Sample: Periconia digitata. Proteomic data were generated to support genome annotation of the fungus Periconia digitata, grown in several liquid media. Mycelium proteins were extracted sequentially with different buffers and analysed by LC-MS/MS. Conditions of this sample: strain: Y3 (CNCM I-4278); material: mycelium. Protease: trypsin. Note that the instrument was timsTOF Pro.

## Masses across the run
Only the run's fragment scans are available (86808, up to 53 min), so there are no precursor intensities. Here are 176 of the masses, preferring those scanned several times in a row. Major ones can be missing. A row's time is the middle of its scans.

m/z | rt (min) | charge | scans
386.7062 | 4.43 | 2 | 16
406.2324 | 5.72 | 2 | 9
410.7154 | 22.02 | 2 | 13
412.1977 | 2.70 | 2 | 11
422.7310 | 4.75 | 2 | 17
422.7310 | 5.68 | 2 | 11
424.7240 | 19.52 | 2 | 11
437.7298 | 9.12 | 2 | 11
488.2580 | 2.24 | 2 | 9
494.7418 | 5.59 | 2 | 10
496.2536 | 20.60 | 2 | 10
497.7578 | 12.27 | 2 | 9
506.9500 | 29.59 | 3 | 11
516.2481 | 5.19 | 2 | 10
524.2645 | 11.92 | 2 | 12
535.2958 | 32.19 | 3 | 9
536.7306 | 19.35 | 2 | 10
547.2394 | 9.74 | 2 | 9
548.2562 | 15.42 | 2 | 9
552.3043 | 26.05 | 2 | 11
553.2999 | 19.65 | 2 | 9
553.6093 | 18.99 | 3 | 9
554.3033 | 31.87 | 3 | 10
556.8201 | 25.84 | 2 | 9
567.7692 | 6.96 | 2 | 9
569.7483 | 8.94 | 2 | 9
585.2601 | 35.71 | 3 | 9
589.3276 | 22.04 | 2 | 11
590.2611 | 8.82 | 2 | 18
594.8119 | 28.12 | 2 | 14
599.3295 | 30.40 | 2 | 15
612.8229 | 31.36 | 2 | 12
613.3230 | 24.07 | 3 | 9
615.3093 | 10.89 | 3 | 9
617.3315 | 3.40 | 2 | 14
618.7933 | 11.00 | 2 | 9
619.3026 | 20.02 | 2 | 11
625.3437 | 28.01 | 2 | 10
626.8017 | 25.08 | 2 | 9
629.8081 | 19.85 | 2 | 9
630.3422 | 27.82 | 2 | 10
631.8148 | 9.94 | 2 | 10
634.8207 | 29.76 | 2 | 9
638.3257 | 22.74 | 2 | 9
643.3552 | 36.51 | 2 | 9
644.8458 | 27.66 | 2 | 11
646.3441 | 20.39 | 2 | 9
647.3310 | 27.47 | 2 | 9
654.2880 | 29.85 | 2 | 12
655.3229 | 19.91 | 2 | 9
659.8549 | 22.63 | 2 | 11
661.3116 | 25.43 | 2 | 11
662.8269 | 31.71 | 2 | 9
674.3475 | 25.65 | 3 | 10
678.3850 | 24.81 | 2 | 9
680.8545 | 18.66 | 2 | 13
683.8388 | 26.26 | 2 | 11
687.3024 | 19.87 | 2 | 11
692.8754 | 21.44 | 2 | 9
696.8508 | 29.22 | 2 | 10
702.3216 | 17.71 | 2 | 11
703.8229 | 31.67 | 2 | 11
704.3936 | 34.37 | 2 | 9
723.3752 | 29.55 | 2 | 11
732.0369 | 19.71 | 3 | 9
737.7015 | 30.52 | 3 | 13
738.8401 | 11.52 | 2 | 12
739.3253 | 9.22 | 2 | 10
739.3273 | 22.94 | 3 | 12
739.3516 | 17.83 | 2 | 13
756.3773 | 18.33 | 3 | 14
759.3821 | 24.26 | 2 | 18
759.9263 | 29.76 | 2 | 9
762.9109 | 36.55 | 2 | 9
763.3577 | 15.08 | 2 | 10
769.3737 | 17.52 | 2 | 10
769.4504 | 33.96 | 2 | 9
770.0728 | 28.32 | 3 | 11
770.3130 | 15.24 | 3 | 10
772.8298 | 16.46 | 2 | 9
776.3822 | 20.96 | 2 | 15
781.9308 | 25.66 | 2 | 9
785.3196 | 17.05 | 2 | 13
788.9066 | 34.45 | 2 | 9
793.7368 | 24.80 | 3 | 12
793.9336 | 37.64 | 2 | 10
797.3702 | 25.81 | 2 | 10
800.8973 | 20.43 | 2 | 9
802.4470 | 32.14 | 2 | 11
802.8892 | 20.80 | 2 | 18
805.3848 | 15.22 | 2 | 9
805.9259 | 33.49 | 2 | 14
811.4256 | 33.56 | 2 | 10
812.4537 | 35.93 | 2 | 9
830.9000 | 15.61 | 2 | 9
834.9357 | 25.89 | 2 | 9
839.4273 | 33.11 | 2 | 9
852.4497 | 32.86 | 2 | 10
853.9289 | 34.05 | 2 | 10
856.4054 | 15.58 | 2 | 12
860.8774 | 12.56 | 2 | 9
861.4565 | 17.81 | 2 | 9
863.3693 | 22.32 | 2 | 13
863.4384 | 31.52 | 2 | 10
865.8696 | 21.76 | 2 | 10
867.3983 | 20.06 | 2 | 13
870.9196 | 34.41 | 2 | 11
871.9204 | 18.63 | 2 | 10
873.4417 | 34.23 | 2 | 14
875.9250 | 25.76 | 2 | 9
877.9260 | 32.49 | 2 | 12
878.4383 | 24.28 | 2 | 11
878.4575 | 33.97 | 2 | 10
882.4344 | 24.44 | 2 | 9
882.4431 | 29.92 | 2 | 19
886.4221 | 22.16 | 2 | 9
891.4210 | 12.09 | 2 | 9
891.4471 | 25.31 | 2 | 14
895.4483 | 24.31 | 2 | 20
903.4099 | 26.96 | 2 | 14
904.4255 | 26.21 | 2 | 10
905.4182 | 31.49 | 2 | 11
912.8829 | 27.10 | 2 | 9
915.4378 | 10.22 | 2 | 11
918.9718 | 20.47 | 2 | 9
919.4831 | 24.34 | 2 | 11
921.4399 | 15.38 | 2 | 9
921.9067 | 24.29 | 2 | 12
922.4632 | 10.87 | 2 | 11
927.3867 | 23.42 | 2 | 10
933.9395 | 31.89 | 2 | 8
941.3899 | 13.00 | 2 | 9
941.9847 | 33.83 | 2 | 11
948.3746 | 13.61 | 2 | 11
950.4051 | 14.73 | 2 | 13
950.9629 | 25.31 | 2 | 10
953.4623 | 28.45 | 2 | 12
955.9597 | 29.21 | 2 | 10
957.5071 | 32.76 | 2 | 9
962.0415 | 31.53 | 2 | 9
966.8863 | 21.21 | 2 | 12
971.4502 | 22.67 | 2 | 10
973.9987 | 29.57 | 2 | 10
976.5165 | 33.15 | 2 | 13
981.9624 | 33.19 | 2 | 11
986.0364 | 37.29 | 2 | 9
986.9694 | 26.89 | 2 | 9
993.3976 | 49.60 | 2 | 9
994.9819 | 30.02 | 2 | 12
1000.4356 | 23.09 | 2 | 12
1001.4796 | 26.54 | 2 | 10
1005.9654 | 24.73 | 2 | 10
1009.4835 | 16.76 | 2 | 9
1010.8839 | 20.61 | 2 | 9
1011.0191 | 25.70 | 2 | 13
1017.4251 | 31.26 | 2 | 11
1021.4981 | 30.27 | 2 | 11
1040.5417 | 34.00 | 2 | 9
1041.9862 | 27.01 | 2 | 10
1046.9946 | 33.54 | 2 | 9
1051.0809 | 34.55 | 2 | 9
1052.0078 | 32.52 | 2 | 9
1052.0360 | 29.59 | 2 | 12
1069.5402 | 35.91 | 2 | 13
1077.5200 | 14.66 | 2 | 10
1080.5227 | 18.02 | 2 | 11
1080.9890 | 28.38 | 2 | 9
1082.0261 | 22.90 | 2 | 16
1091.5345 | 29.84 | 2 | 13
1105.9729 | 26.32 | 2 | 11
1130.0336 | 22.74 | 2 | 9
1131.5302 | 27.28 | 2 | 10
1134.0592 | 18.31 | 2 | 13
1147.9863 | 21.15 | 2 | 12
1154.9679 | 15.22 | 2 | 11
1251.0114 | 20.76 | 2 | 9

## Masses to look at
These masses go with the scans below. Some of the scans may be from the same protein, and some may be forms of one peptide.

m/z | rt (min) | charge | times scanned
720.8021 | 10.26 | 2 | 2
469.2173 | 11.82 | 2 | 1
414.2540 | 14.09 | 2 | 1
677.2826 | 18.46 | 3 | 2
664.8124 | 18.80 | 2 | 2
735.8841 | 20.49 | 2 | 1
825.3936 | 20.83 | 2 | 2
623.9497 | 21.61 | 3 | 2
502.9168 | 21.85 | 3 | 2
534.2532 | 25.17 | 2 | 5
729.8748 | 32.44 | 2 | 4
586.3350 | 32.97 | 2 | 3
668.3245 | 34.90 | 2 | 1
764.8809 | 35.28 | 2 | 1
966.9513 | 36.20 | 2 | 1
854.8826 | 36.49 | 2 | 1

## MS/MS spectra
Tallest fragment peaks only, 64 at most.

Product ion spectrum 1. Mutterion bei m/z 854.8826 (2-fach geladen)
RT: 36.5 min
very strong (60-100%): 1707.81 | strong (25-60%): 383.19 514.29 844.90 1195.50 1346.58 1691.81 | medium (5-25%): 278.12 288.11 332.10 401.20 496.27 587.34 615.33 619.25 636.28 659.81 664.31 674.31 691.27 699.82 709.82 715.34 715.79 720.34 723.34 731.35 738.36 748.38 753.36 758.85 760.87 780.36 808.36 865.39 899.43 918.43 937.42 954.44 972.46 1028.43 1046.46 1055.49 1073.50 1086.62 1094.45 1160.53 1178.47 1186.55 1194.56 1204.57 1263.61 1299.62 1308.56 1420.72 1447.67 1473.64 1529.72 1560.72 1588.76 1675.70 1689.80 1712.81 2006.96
Sequence: GETLITNDGATMLNQM
Match confidence: 99%
Protein: T-complex protein 1 subunit delta (PDIGIT_LOCUS4559, A0A9W4U8Y1)
Ion assignments: 278.12 -> y2, 288.11 -> b3, 383.19 -> b4-H2O, 401.20 -> b4, 496.27 -> b5-H2O, 514.29 -> b5, 587.34 -> a6, 615.33 -> b6, 619.25 -> y5-NH3, 636.28 -> y5, 808.36 -> y7, 865.39 -> y8, 954.44 -> b10-H2O, 972.46 -> b10, 1055.49 -> b11-H2O, 1073.50 -> b11, 1094.45 -> y10, 1178.47 -> y11-NH3, 1186.55 -> b12-H2O, 1195.50 -> y11, 1204.57 -> b12, 1299.62 -> b13-H2O, 1308.56 -> y12

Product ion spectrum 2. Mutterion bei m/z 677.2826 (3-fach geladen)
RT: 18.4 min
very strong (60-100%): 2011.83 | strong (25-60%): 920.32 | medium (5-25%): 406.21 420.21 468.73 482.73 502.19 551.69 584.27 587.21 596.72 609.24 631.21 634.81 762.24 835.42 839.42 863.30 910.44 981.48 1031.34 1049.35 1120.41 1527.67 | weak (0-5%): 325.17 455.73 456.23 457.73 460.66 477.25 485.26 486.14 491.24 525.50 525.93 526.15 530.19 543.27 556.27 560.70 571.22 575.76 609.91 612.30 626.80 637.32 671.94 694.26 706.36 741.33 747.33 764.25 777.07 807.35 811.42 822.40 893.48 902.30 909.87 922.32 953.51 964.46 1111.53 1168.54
Sequence: FGGLHGGNVAAEGTMEC(+57.02)EGH
Match confidence: 90%
Protein: Ecp2 effector protein-like domain-containing protein (PDIGIT_LOCUS2703, A0A9W4XLQ2)
Ion assignments: 420.21 -> b9++, 455.73 -> b10++, 460.66 -> y8++, 482.73 -> b11-NH3++, 491.24 -> b11++, 551.69 -> y10-H2O++, 560.70 -> y10++, 575.76 -> b13-NH3++, 584.27 -> b13++, 587.21 -> y11-H2O++, 631.21 -> y5, 634.81 -> b14++, 694.26 -> y13-NH3++, 762.24 -> y6, 811.42 -> a9, 822.40 -> b9-NH3, 839.42 -> b9, 863.30 -> y7, 902.30 -> y8-H2O, 910.44 -> b10, 920.32 -> y8, 964.46 -> b11-NH3, 981.48 -> b11, 1031.34 -> y9-H2O, 1049.35 -> y9, 1120.41 -> y10

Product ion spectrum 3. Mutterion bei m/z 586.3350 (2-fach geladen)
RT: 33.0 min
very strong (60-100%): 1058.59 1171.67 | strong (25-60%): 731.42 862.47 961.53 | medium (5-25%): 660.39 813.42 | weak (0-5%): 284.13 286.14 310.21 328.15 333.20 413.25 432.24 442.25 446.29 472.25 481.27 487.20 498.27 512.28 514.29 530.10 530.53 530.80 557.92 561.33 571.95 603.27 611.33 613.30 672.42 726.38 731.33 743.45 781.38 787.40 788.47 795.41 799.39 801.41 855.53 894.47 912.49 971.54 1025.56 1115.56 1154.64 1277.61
Sequence: LPVMAVDSVLK
Match confidence: 99%
Protein: T-complex protein 1 subunit delta (PDIGIT_LOCUS4559, A0A9W4U8Y1)
Ion assignments: 286.14 -> AVD internal, 310.21 -> b3, 446.29 -> y4, 481.27 -> y9++, 498.27 -> PVMAV internal, 512.28 -> b5, 561.33 -> y5, 613.30 -> PVMAVD internal, 660.39 -> y6, 726.38 -> b7, 731.42 -> y7, 795.41 -> b8-H2O, 813.42 -> b8, 862.47 -> y8, 894.47 -> b9-H2O, 912.49 -> b9, 961.53 -> y9, 1025.56 -> b10, 1058.59 -> y10, 1171.67 -> precursor

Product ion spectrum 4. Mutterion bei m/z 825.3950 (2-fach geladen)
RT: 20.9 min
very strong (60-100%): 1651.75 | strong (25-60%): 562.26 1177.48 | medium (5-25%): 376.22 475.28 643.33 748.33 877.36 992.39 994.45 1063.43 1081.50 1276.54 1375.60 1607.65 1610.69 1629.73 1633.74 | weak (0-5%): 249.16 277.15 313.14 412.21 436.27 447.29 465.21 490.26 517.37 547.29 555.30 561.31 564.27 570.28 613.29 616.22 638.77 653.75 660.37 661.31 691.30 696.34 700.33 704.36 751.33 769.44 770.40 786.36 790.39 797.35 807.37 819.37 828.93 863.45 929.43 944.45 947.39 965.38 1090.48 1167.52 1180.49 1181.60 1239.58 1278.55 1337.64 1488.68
Sequence: (+42.01)-AAQVASSGNTGGGNAAFK
Match confidence: 90%
Protein: T-complex protein 1 subunit delta (PDIGIT_LOCUS4559, A0A9W4U8Y1)
Ion assignments: 277.15 -> y2-NH3, 313.14 -> b3, 412.21 -> b4, 570.28 -> b6, 696.34 -> b8-H2O, 929.43 -> b10, 1167.52 -> y13, 1337.64 -> y15
Probably co-isolated: YLVVNADEGEPGTC(+57.02)K/2 at m/z 826.38, with 376.22 -> b3, 465.21 -> y4, 562.26 -> y5, 660.37 -> b6, 691.30 -> y6, 748.33 -> y7, 877.36 -> y8, 992.39 -> y9, 1063.43 -> y10, 1375.60 -> y13, 1488.68 -> y14

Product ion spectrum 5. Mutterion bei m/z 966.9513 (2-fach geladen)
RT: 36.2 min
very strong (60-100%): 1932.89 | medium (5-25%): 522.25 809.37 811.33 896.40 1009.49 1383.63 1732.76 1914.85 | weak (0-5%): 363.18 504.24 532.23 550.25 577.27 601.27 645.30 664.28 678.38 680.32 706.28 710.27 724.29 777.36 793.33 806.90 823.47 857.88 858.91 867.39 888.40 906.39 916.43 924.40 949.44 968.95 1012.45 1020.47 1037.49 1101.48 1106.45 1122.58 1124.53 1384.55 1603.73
Sequence: SIEGYC(+57.02)TILSMTDVTDK
Match confidence: 99%
Protein: Ecp2 effector protein-like domain-containing protein (PDIGIT_LOCUS2703, A0A9W4XLQ2)
Ion assignments: 363.18 -> y3, 522.25 -> a5, 532.23 -> b5-H2O, 550.25 -> b5, 577.27 -> y5, 710.27 -> b6, 793.33 -> b7-H2O, 809.37 -> y7, 811.33 -> b7, 857.88 -> y15-H2O++, 896.40 -> y8, 906.39 -> b8-H2O, 924.40 -> b8, 1009.49 -> y9, 1037.49 -> b9, 1122.58 -> y10, 1124.53 -> b10, 1383.63 -> y12, 1603.73 -> y14, 1732.76 -> y15, 1932.89 -> precursor

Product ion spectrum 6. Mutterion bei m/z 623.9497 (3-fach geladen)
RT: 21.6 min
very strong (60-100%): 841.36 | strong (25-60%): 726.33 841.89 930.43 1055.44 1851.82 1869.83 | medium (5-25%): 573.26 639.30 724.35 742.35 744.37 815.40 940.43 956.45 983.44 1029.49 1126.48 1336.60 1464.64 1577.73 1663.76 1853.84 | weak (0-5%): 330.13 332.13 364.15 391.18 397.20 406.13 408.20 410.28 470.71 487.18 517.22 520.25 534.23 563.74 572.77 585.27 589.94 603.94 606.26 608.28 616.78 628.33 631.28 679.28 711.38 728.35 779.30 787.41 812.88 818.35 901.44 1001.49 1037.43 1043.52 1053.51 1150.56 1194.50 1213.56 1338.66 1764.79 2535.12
Sequence: STGC(+57.02)KPIADVDSFTEDK
Match confidence: 99%
Protein: T-complex protein 1 subunit delta (PDIGIT_LOCUS4559, A0A9W4U8Y1)
Ion assignments: 330.13 -> DVD internal, 391.18 -> y3, 406.13 -> b4, 408.20 -> b8++, 410.28 -> KPIA internal, 470.71 -> y8++, 534.23 -> b5, 563.74 -> y10++, 572.77 -> b11++, 631.28 -> b6, 639.30 -> y5, 724.35 -> y13-NH3++, 726.33 -> y6, 744.37 -> b7, 787.41 -> a8, 812.88 -> y14++, 815.40 -> b8, 841.36 -> y7, 930.43 -> b9, 940.43 -> y8, 1029.49 -> b10, 1037.43 -> y9-H2O, 1055.44 -> y9, 1126.48 -> y10, 1213.56 -> b12-H2O, 1336.60 -> y12, 1663.76 -> y15-H2O, 1764.79 -> y16-H2O, 1869.83 -> precursor

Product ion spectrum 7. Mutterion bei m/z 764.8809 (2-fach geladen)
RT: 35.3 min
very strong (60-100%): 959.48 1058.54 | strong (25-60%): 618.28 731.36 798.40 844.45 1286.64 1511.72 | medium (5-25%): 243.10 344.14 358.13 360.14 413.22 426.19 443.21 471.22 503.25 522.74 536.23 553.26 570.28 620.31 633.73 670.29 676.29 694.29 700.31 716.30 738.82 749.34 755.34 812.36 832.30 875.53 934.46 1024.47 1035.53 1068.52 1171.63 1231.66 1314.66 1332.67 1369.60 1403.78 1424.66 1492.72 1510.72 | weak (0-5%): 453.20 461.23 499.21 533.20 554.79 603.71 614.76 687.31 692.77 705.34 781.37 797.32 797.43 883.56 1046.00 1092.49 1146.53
Sequence: NQDIVDIIDDVNR
Match confidence: 99%
Protein: Ecp2 effector protein-like domain-containing protein (PDIGIT_LOCUS2703, A0A9W4XLQ2)
Ion assignments: 243.10 -> b2, 358.13 -> b3, 443.21 -> DIVD internal, 453.20 -> b4-H2O, 471.22 -> b4, 503.25 -> y4, 553.26 -> b5-NH3, 570.28 -> b5, 618.28 -> y5, 731.36 -> y6, 781.37 -> b7-NH3, 798.40 -> b7, 844.45 -> y7, 959.48 -> y8, 1058.54 -> y9, 1171.63 -> y10, 1286.64 -> y11

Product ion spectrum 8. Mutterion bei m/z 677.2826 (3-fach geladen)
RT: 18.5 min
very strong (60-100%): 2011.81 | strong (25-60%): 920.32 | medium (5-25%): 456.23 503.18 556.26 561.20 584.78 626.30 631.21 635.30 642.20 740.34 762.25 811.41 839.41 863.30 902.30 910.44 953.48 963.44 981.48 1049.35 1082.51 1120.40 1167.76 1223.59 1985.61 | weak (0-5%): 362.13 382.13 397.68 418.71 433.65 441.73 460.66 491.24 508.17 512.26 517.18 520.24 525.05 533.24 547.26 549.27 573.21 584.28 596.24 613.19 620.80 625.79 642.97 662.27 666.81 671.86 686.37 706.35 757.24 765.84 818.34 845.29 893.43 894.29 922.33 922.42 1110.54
The same precursor as scan 2 and at about the same time. Recurring here: that scan's b13++, y5, y6, y7, y8, y8++, y9 and y10.
Sequence: FGGLHGGNVAAEGTMEC(+57.02)EGH
Match confidence: 99%
Protein: Ecp2 effector protein-like domain-containing protein (PDIGIT_LOCUS2703, A0A9W4XLQ2)
Ion assignments: 362.13 -> TME internal, 460.66 -> y8++, 491.24 -> b11++, 512.26 -> b5, 547.26 -> b12-NH3++, 584.28 -> b13++, 613.19 -> y5-H2O, 625.79 -> b14-H2O++, 626.30 -> b7, 631.21 -> y5, 740.34 -> b8, 762.25 -> y6, 839.41 -> b9, 845.29 -> y7-H2O, 863.30 -> y7, 893.43 -> b10-NH3, 902.30 -> y8-H2O, 910.44 -> b10, 920.32 -> y8, 981.48 -> b11, 1049.35 -> y9, 1110.54 -> b12, 1120.40 -> y10

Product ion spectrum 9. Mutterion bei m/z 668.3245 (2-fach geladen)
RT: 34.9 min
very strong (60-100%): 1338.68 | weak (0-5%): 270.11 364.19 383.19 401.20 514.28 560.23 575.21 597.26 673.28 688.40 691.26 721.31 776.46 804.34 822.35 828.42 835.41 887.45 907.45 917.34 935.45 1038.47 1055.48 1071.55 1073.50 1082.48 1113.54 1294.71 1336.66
Compared with scan 1, the neutral mass is about 373.12 Da lighter. Recurring here: that scan's b4 and b11. Shifted by that mass: scan 1's y12 to 935.45 (y9 here).
Sequence: GETLITNDGATML
Match confidence: 90%
Protein: T-complex protein 1 subunit delta (PDIGIT_LOCUS4559, A0A9W4U8Y1)
Ion assignments: 270.11 -> b3-H2O, 364.19 -> y3, 383.19 -> b4-H2O, 401.20 -> b4, 721.31 -> y7, 804.34 -> y8-H2O, 822.35 -> y8, 935.45 -> y9, 1055.48 -> b11-H2O, 1073.50 -> b11

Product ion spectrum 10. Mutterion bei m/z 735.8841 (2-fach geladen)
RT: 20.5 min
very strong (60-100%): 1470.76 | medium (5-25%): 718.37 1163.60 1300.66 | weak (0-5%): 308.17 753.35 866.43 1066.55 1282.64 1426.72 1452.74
Sequence: GIHPTVISESFQR
Match confidence: 90%
Protein: T-complex protein 1 subunit delta (PDIGIT_LOCUS4559, A0A9W4U8Y1)
Ion assignments: 308.17 -> b3, 753.35 -> y6, 866.43 -> y7, 1066.55 -> y9, 1163.60 -> y10, 1282.64 -> y11-H2O, 1300.66 -> y11, 1470.76 -> precursor

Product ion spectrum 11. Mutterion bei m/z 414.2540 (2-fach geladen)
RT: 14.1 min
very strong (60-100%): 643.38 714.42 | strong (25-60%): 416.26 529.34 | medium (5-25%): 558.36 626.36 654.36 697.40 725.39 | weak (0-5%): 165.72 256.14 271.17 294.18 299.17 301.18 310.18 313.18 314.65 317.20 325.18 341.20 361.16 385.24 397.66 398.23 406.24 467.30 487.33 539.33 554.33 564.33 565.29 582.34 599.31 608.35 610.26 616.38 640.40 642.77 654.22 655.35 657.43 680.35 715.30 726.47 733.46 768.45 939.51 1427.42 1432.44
Sequence: IANIVAAR
Match confidence: 99%
Protein: T-complex protein 1 subunit delta (PDIGIT_LOCUS4559, A0A9W4U8Y1)
Ion assignments: 271.17 -> a3, 299.17 -> b3, 317.20 -> y3, 398.23 -> ANIV internal, 416.26 -> y4, 529.34 -> y5, 626.36 -> y6-NH3, 643.38 -> y6, 697.40 -> y7-NH3, 714.42 -> y7

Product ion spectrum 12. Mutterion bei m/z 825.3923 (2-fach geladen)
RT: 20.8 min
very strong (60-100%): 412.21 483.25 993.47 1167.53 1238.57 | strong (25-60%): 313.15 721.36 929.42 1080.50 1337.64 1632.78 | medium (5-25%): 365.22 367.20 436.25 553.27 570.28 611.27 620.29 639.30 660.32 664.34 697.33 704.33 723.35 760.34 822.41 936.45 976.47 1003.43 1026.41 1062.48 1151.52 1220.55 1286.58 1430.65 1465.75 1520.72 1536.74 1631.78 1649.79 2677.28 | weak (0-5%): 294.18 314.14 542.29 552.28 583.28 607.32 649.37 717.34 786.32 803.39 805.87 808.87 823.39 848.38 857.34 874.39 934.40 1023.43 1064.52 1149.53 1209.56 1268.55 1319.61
Same precursor as scan 4 and at about the same time. The peaks in common include that scan's b3, b4, b10, y13 and y15.
Sequence: (+42.01)-AAQVASSGNTGGGNAAFK
Match confidence: 99%
Protein: T-complex protein 1 subunit delta (PDIGIT_LOCUS4559, A0A9W4U8Y1)
Ion assignments: 294.18 -> y2, 313.15 -> b3, 314.14 -> GNAA internal, 365.22 -> y3, 412.21 -> b4, 436.25 -> y4, 483.25 -> b5, 552.28 -> b6-H2O, 607.32 -> y6, 611.27 -> y14-NH3++, 639.30 -> b7-H2O, 660.32 -> y15-H2O++, 664.34 -> y7, 704.33 -> y8-NH3, 721.36 -> y8, 822.41 -> y9, 929.42 -> b10, 936.45 -> y10, 993.47 -> y11, 1062.48 -> y12-H2O, 1080.50 -> y12, 1149.53 -> y13-H2O, 1167.53 -> y13, 1220.55 -> y14-H2O, 1238.57 -> y14, 1268.55 -> b15-NH3, 1337.64 -> y15, 1536.74 -> y17

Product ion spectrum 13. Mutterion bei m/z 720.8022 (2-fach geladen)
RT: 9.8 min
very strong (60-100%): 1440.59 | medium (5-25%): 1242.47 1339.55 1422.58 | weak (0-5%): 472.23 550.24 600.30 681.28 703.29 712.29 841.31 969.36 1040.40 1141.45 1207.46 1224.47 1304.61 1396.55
Sequence: TPTTAQC(+57.02)MNTC(+57.02)R
Match confidence: 99%
Protein: Ecp2 effector protein-like domain-containing protein (PDIGIT_LOCUS2703, A0A9W4XLQ2)
Ion assignments: 472.23 -> b5, 550.24 -> y4, 600.30 -> b6, 841.31 -> y6, 969.36 -> y7, 1040.40 -> y8, 1141.45 -> y9, 1339.55 -> y11, 1440.59 -> precursor

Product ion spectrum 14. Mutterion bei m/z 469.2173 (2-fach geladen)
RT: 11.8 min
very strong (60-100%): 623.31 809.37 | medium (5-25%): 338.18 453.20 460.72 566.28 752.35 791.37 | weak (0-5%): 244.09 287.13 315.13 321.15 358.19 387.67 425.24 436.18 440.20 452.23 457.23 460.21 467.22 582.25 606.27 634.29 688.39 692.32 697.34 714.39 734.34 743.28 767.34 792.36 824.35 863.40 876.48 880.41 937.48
Sequence: GAGEGLDYR
Match confidence: 99%
Protein: Ecp2 effector protein-like domain-containing protein (PDIGIT_LOCUS2703, A0A9W4XLQ2)
Ion assignments: 244.09 -> GEG internal, 287.13 -> a4, 315.13 -> b4, 321.15 -> y2-NH3, 338.18 -> y2, 436.18 -> y3-NH3, 453.20 -> y3, 460.21 -> precursor-H2O++, 467.22 -> b6-H2O, 566.28 -> y4, 582.25 -> b7-H2O, 623.31 -> y5, 734.34 -> y6-H2O, 752.35 -> y6, 791.37 -> y7-H2O, 809.37 -> y7, 880.41 -> y8

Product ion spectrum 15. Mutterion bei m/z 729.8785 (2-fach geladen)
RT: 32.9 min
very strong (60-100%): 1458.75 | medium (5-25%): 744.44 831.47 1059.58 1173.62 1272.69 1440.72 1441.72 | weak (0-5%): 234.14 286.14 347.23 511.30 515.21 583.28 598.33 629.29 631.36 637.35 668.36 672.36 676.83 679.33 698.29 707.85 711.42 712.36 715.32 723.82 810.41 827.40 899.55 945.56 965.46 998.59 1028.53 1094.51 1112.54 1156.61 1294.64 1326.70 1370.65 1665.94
Sequence: DAVNDLSLHFLSK
Match confidence: 99%
Protein: T-complex protein 1 subunit delta (PDIGIT_LOCUS4559, A0A9W4U8Y1)
Ion assignments: 234.14 -> y2, 286.14 -> b3, 347.23 -> y3, 511.30 -> LHFL internal, 515.21 -> b5, 631.36 -> y5, 672.36 -> y12++, 698.29 -> b7-NH3, 715.32 -> b7, 744.44 -> y6, 810.41 -> b8-H2O, 831.47 -> y7, 965.46 -> b9, 1059.58 -> y9, 1094.51 -> b10-H2O, 1112.54 -> b10, 1156.61 -> y10-NH3, 1173.62 -> y10, 1272.69 -> y11, 1294.64 -> b12-H2O, 1326.70 -> y12-NH3, 1458.75 -> precursor

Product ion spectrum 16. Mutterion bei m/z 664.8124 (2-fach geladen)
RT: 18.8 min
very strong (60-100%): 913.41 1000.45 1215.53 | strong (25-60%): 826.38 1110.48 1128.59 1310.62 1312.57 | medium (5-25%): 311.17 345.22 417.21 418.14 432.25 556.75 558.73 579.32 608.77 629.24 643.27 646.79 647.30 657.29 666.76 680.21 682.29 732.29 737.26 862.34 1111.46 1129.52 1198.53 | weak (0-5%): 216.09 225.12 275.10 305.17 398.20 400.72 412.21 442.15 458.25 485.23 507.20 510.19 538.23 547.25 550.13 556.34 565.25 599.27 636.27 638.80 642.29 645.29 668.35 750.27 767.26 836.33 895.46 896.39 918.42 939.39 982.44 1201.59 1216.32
Sequence: LSQSSC(+57.02)SFSIGR
Match confidence: 99%
Protein: Ecp2 effector protein-like domain-containing protein (PDIGIT_LOCUS2703, A0A9W4XLQ2)
Ion assignments: 311.17 -> b3-H2O, 345.22 -> y3, 398.20 -> b4-H2O, 485.23 -> b5-H2O, 579.32 -> y5, 599.27 -> y11-H2O++, 732.29 -> b7-H2O, 826.38 -> y7, 896.39 -> y8-NH3, 913.41 -> y8, 982.44 -> y9-H2O, 1000.45 -> y9, 1110.48 -> y10-H2O, 1215.53 -> y11

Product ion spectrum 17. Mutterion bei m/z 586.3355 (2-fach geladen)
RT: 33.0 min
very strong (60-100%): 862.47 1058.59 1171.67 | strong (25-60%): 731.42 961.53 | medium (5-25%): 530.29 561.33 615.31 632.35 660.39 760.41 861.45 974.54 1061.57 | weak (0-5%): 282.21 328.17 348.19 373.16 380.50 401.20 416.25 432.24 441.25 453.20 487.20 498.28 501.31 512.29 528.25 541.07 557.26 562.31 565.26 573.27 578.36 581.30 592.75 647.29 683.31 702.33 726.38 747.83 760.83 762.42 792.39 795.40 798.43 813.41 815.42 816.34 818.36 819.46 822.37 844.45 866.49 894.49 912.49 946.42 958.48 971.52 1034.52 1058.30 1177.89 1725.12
Same precursor as scan 3 and at about the same time. The peaks in common include scan 3's b7, b8, b9, y6, y7, y8, y9 and y10.
Sequence: LPVMAVDSVLK
Match confidence: 99%
Protein: T-complex protein 1 subunit delta (PDIGIT_LOCUS4559, A0A9W4U8Y1)
Ion assignments: 282.21 -> a3, 328.17 -> PVM internal, 401.20 -> VDSV internal, 441.25 -> b4, 512.29 -> b5, 660.39 -> y6, 726.38 -> b7, 731.42 -> y7, 795.40 -> b8-H2O, 813.41 -> b8, 844.45 -> y8-H2O, 862.47 -> y8, 912.49 -> b9, 961.53 -> y9, 1058.59 -> y10, 1171.67 -> precursor

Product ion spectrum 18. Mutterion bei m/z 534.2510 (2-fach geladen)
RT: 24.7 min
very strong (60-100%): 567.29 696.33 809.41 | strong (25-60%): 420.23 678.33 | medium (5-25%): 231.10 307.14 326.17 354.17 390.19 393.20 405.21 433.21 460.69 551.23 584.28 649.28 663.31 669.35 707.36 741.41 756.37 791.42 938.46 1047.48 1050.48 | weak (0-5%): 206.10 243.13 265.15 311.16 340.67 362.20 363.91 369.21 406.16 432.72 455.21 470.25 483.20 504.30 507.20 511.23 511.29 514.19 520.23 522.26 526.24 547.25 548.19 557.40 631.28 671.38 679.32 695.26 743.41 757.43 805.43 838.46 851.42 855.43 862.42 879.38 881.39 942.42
Sequence: EEIEFIC(+57.02)K
Match confidence: 99%
Protein: T-complex protein 1 subunit delta (PDIGIT_LOCUS4559, A0A9W4U8Y1)
Ion assignments: 231.10 -> a2, 307.14 -> y2, 354.17 -> b3-H2O, 405.21 -> y6++, 420.23 -> y3, 483.20 -> b4-H2O, 567.29 -> y4, 678.33 -> y5-H2O, 696.33 -> y5, 791.42 -> y6-H2O, 809.41 -> y6, 938.46 -> y7

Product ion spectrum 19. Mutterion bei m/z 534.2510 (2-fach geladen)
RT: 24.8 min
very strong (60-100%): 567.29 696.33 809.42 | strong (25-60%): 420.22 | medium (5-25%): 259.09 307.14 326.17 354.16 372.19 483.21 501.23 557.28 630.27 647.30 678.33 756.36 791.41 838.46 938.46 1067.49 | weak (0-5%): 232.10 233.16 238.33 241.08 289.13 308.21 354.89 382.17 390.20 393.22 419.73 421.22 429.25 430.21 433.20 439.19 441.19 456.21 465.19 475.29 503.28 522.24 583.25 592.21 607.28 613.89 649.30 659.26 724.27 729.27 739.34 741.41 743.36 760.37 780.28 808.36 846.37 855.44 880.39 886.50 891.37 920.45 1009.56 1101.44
Same precursor as scan 18 and at about the same time. Shared peaks include scan 18's y2, y3, y4, y5, y6 and y7.
Sequence: EEIEFIC(+57.02)K
Match confidence: 99%
Protein: T-complex protein 1 subunit delta (PDIGIT_LOCUS4559, A0A9W4U8Y1)
Ion assignments: 241.08 -> b2-H2O, 259.09 -> b2, 289.13 -> y2-H2O, 307.14 -> y2, 354.16 -> b3-H2O, 372.19 -> IEF-H2O internal, 390.20 -> IEF internal, 420.22 -> y3, 483.21 -> b4-H2O, 503.28 -> IEFI internal, 567.29 -> y4, 630.27 -> b5-H2O, 678.33 -> y5-H2O, 696.33 -> y5, 743.36 -> b6-H2O, 791.41 -> y6-H2O, 809.42 -> y6, 920.45 -> y7-H2O, 938.46 -> y7, 1067.49 -> precursor

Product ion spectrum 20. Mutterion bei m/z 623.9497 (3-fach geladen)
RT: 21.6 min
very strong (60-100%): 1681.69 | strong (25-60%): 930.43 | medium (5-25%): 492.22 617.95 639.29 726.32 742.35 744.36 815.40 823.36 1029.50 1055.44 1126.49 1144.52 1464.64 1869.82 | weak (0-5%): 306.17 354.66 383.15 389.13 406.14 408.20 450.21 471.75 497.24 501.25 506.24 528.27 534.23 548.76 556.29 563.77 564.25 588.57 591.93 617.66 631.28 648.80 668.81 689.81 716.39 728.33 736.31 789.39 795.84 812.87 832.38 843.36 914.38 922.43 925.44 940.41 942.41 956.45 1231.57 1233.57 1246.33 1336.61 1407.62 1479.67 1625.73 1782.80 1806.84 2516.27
Same precursor as scan 6 and at about the same time. Shared peaks include that scan's b10, y5, y6, y8, y9, y10, y12 and y14++.
Sequence: STGC(+57.02)KPIADVDSFTEDK
Match confidence: 99%
Protein: T-complex protein 1 subunit delta (PDIGIT_LOCUS4559, A0A9W4U8Y1)
Ion assignments: 354.66 -> y6-H2O++, 406.14 -> b4, 408.20 -> b8++, 492.22 -> y4, 506.24 -> b10-H2O++, 534.23 -> b5, 564.25 -> b11-NH3++, 617.95 -> precursor-H2O+++, 631.28 -> b6, 639.29 -> y5, 668.81 -> y12++, 689.81 -> b13++, 726.32 -> y6, 744.36 -> b7, 795.84 -> b15-H2O++, 812.87 -> y14++, 815.40 -> b8, 832.38 -> y15-H2O++, 930.43 -> b9, 940.41 -> y8, 1029.50 -> b10, 1055.44 -> y9, 1126.49 -> y10, 1144.52 -> b11, 1231.57 -> b12, 1336.61 -> y12, 1479.67 -> b14, 1782.80 -> y16, 1869.82 -> precursor

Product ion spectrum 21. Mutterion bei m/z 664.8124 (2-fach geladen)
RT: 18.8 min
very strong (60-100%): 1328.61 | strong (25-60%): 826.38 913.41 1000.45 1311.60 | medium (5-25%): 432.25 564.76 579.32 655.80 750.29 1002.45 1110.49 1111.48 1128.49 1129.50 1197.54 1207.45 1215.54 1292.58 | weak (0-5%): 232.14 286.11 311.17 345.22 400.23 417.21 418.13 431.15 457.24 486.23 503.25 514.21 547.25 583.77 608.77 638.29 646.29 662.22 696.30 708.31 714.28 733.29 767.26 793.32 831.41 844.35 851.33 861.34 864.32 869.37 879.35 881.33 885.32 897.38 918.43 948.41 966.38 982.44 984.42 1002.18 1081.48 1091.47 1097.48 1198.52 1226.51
The same precursor as scan 16 and at about the same time. Shared peaks include that scan's y3, y5, y7, y8, y9 and y11.
Sequence: LSQSSC(+57.02)SFSIGR
Match confidence: 99%
Protein: Ecp2 effector protein-like domain-containing protein (PDIGIT_LOCUS2703, A0A9W4XLQ2)
Ion assignments: 232.14 -> y2, 311.17 -> b3-H2O, 345.22 -> y3, 432.25 -> y4, 503.25 -> b5, 564.76 -> y10++, 579.32 -> y5, 655.80 -> precursor-H2O++, 733.29 -> b7-NH3, 826.38 -> y7, 869.37 -> a8, 879.35 -> b8-H2O, 897.38 -> b8, 913.41 -> y8, 966.38 -> b9-H2O, 982.44 -> y9-H2O, 984.42 -> b9, 1000.45 -> y9, 1097.48 -> b10, 1110.49 -> y10-H2O, 1111.48 -> y10-NH3, 1128.49 -> y10, 1129.50 -> y10 isotope, 1197.54 -> y11-H2O, 1198.52 -> y11-NH3, 1215.54 -> y11, 1328.61 -> precursor

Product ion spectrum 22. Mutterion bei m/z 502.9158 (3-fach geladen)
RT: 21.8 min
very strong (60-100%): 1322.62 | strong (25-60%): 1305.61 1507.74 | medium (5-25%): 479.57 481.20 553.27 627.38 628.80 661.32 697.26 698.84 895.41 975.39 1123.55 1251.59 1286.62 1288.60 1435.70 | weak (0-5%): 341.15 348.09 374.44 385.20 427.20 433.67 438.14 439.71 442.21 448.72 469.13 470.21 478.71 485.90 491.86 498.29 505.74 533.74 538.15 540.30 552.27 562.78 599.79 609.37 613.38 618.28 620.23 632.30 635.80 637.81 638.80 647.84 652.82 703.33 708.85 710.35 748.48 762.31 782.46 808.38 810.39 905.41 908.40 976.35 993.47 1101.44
Sequence: no confident match

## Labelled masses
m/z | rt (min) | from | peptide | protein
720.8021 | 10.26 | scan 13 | TPTTAQC(+57.02)MNTC(+57.02)R | Ecp2 effector protein-like domain-containing protein (A0A9W4XLQ2)
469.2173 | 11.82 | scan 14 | GAGEGLDYR | Ecp2 effector protein-like domain-containing protein (A0A9W4XLQ2)
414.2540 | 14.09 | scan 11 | IANIVAAR | T-complex protein 1 subunit delta (A0A9W4U8Y1)
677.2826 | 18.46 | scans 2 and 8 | FGGLHGGNVAAEGTMEC(+57.02)EGH | Ecp2 effector protein-like domain-containing protein (A0A9W4XLQ2)
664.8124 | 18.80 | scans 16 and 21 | LSQSSC(+57.02)SFSIGR | Ecp2 effector protein-like domain-containing protein (A0A9W4XLQ2)
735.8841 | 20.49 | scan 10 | GIHPTVISESFQR | T-complex protein 1 subunit delta (A0A9W4U8Y1)
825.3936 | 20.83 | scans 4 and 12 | (+42.01)-AAQVASSGNTGGGNAAFK | T-complex protein 1 subunit delta (A0A9W4U8Y1)
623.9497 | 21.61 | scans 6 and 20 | STGC(+57.02)KPIADVDSFTEDK | T-complex protein 1 subunit delta (A0A9W4U8Y1)
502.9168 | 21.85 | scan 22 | no label | -
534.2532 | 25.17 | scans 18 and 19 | EEIEFIC(+57.02)K | T-complex protein 1 subunit delta (A0A9W4U8Y1)
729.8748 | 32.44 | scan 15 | DAVNDLSLHFLSK | T-complex protein 1 subunit delta (A0A9W4U8Y1)
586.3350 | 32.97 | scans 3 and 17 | LPVMAVDSVLK | T-complex protein 1 subunit delta (A0A9W4U8Y1)
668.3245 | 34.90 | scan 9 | GETLITNDGATML | T-complex protein 1 subunit delta (A0A9W4U8Y1)
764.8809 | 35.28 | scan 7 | NQDIVDIIDDVNR | Ecp2 effector protein-like domain-containing protein (A0A9W4XLQ2)
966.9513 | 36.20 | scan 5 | SIEGYC(+57.02)TILSMTDVTDK | Ecp2 effector protein-like domain-containing protein (A0A9W4XLQ2)
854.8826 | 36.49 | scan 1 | GETLITNDGATMLNQM | T-complex protein 1 subunit delta (A0A9W4U8Y1)

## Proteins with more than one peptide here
- Scans 1, 3, 4, 6, 9, 10, 11, 12, 15, 17, 18, 19 and 20: 9 peptides of T-complex protein 1 subunit delta (PDIGIT_LOCUS4559, A0A9W4U8Y1). These scans cover residues 2-19, 29-36, 60-75, 121-133, 176-186, 302-314 and 326-350 of its 534 residues.
- Scans 2, 5, 7, 8, 13, 14, 16 and 21: 6 peptides of Ecp2 effector protein-like domain-containing protein (PDIGIT_LOCUS2703, A0A9W4XLQ2). These scans cover residues 35-51, 55-66, 90-110, 115-127 and 129-148 of its 155 residues.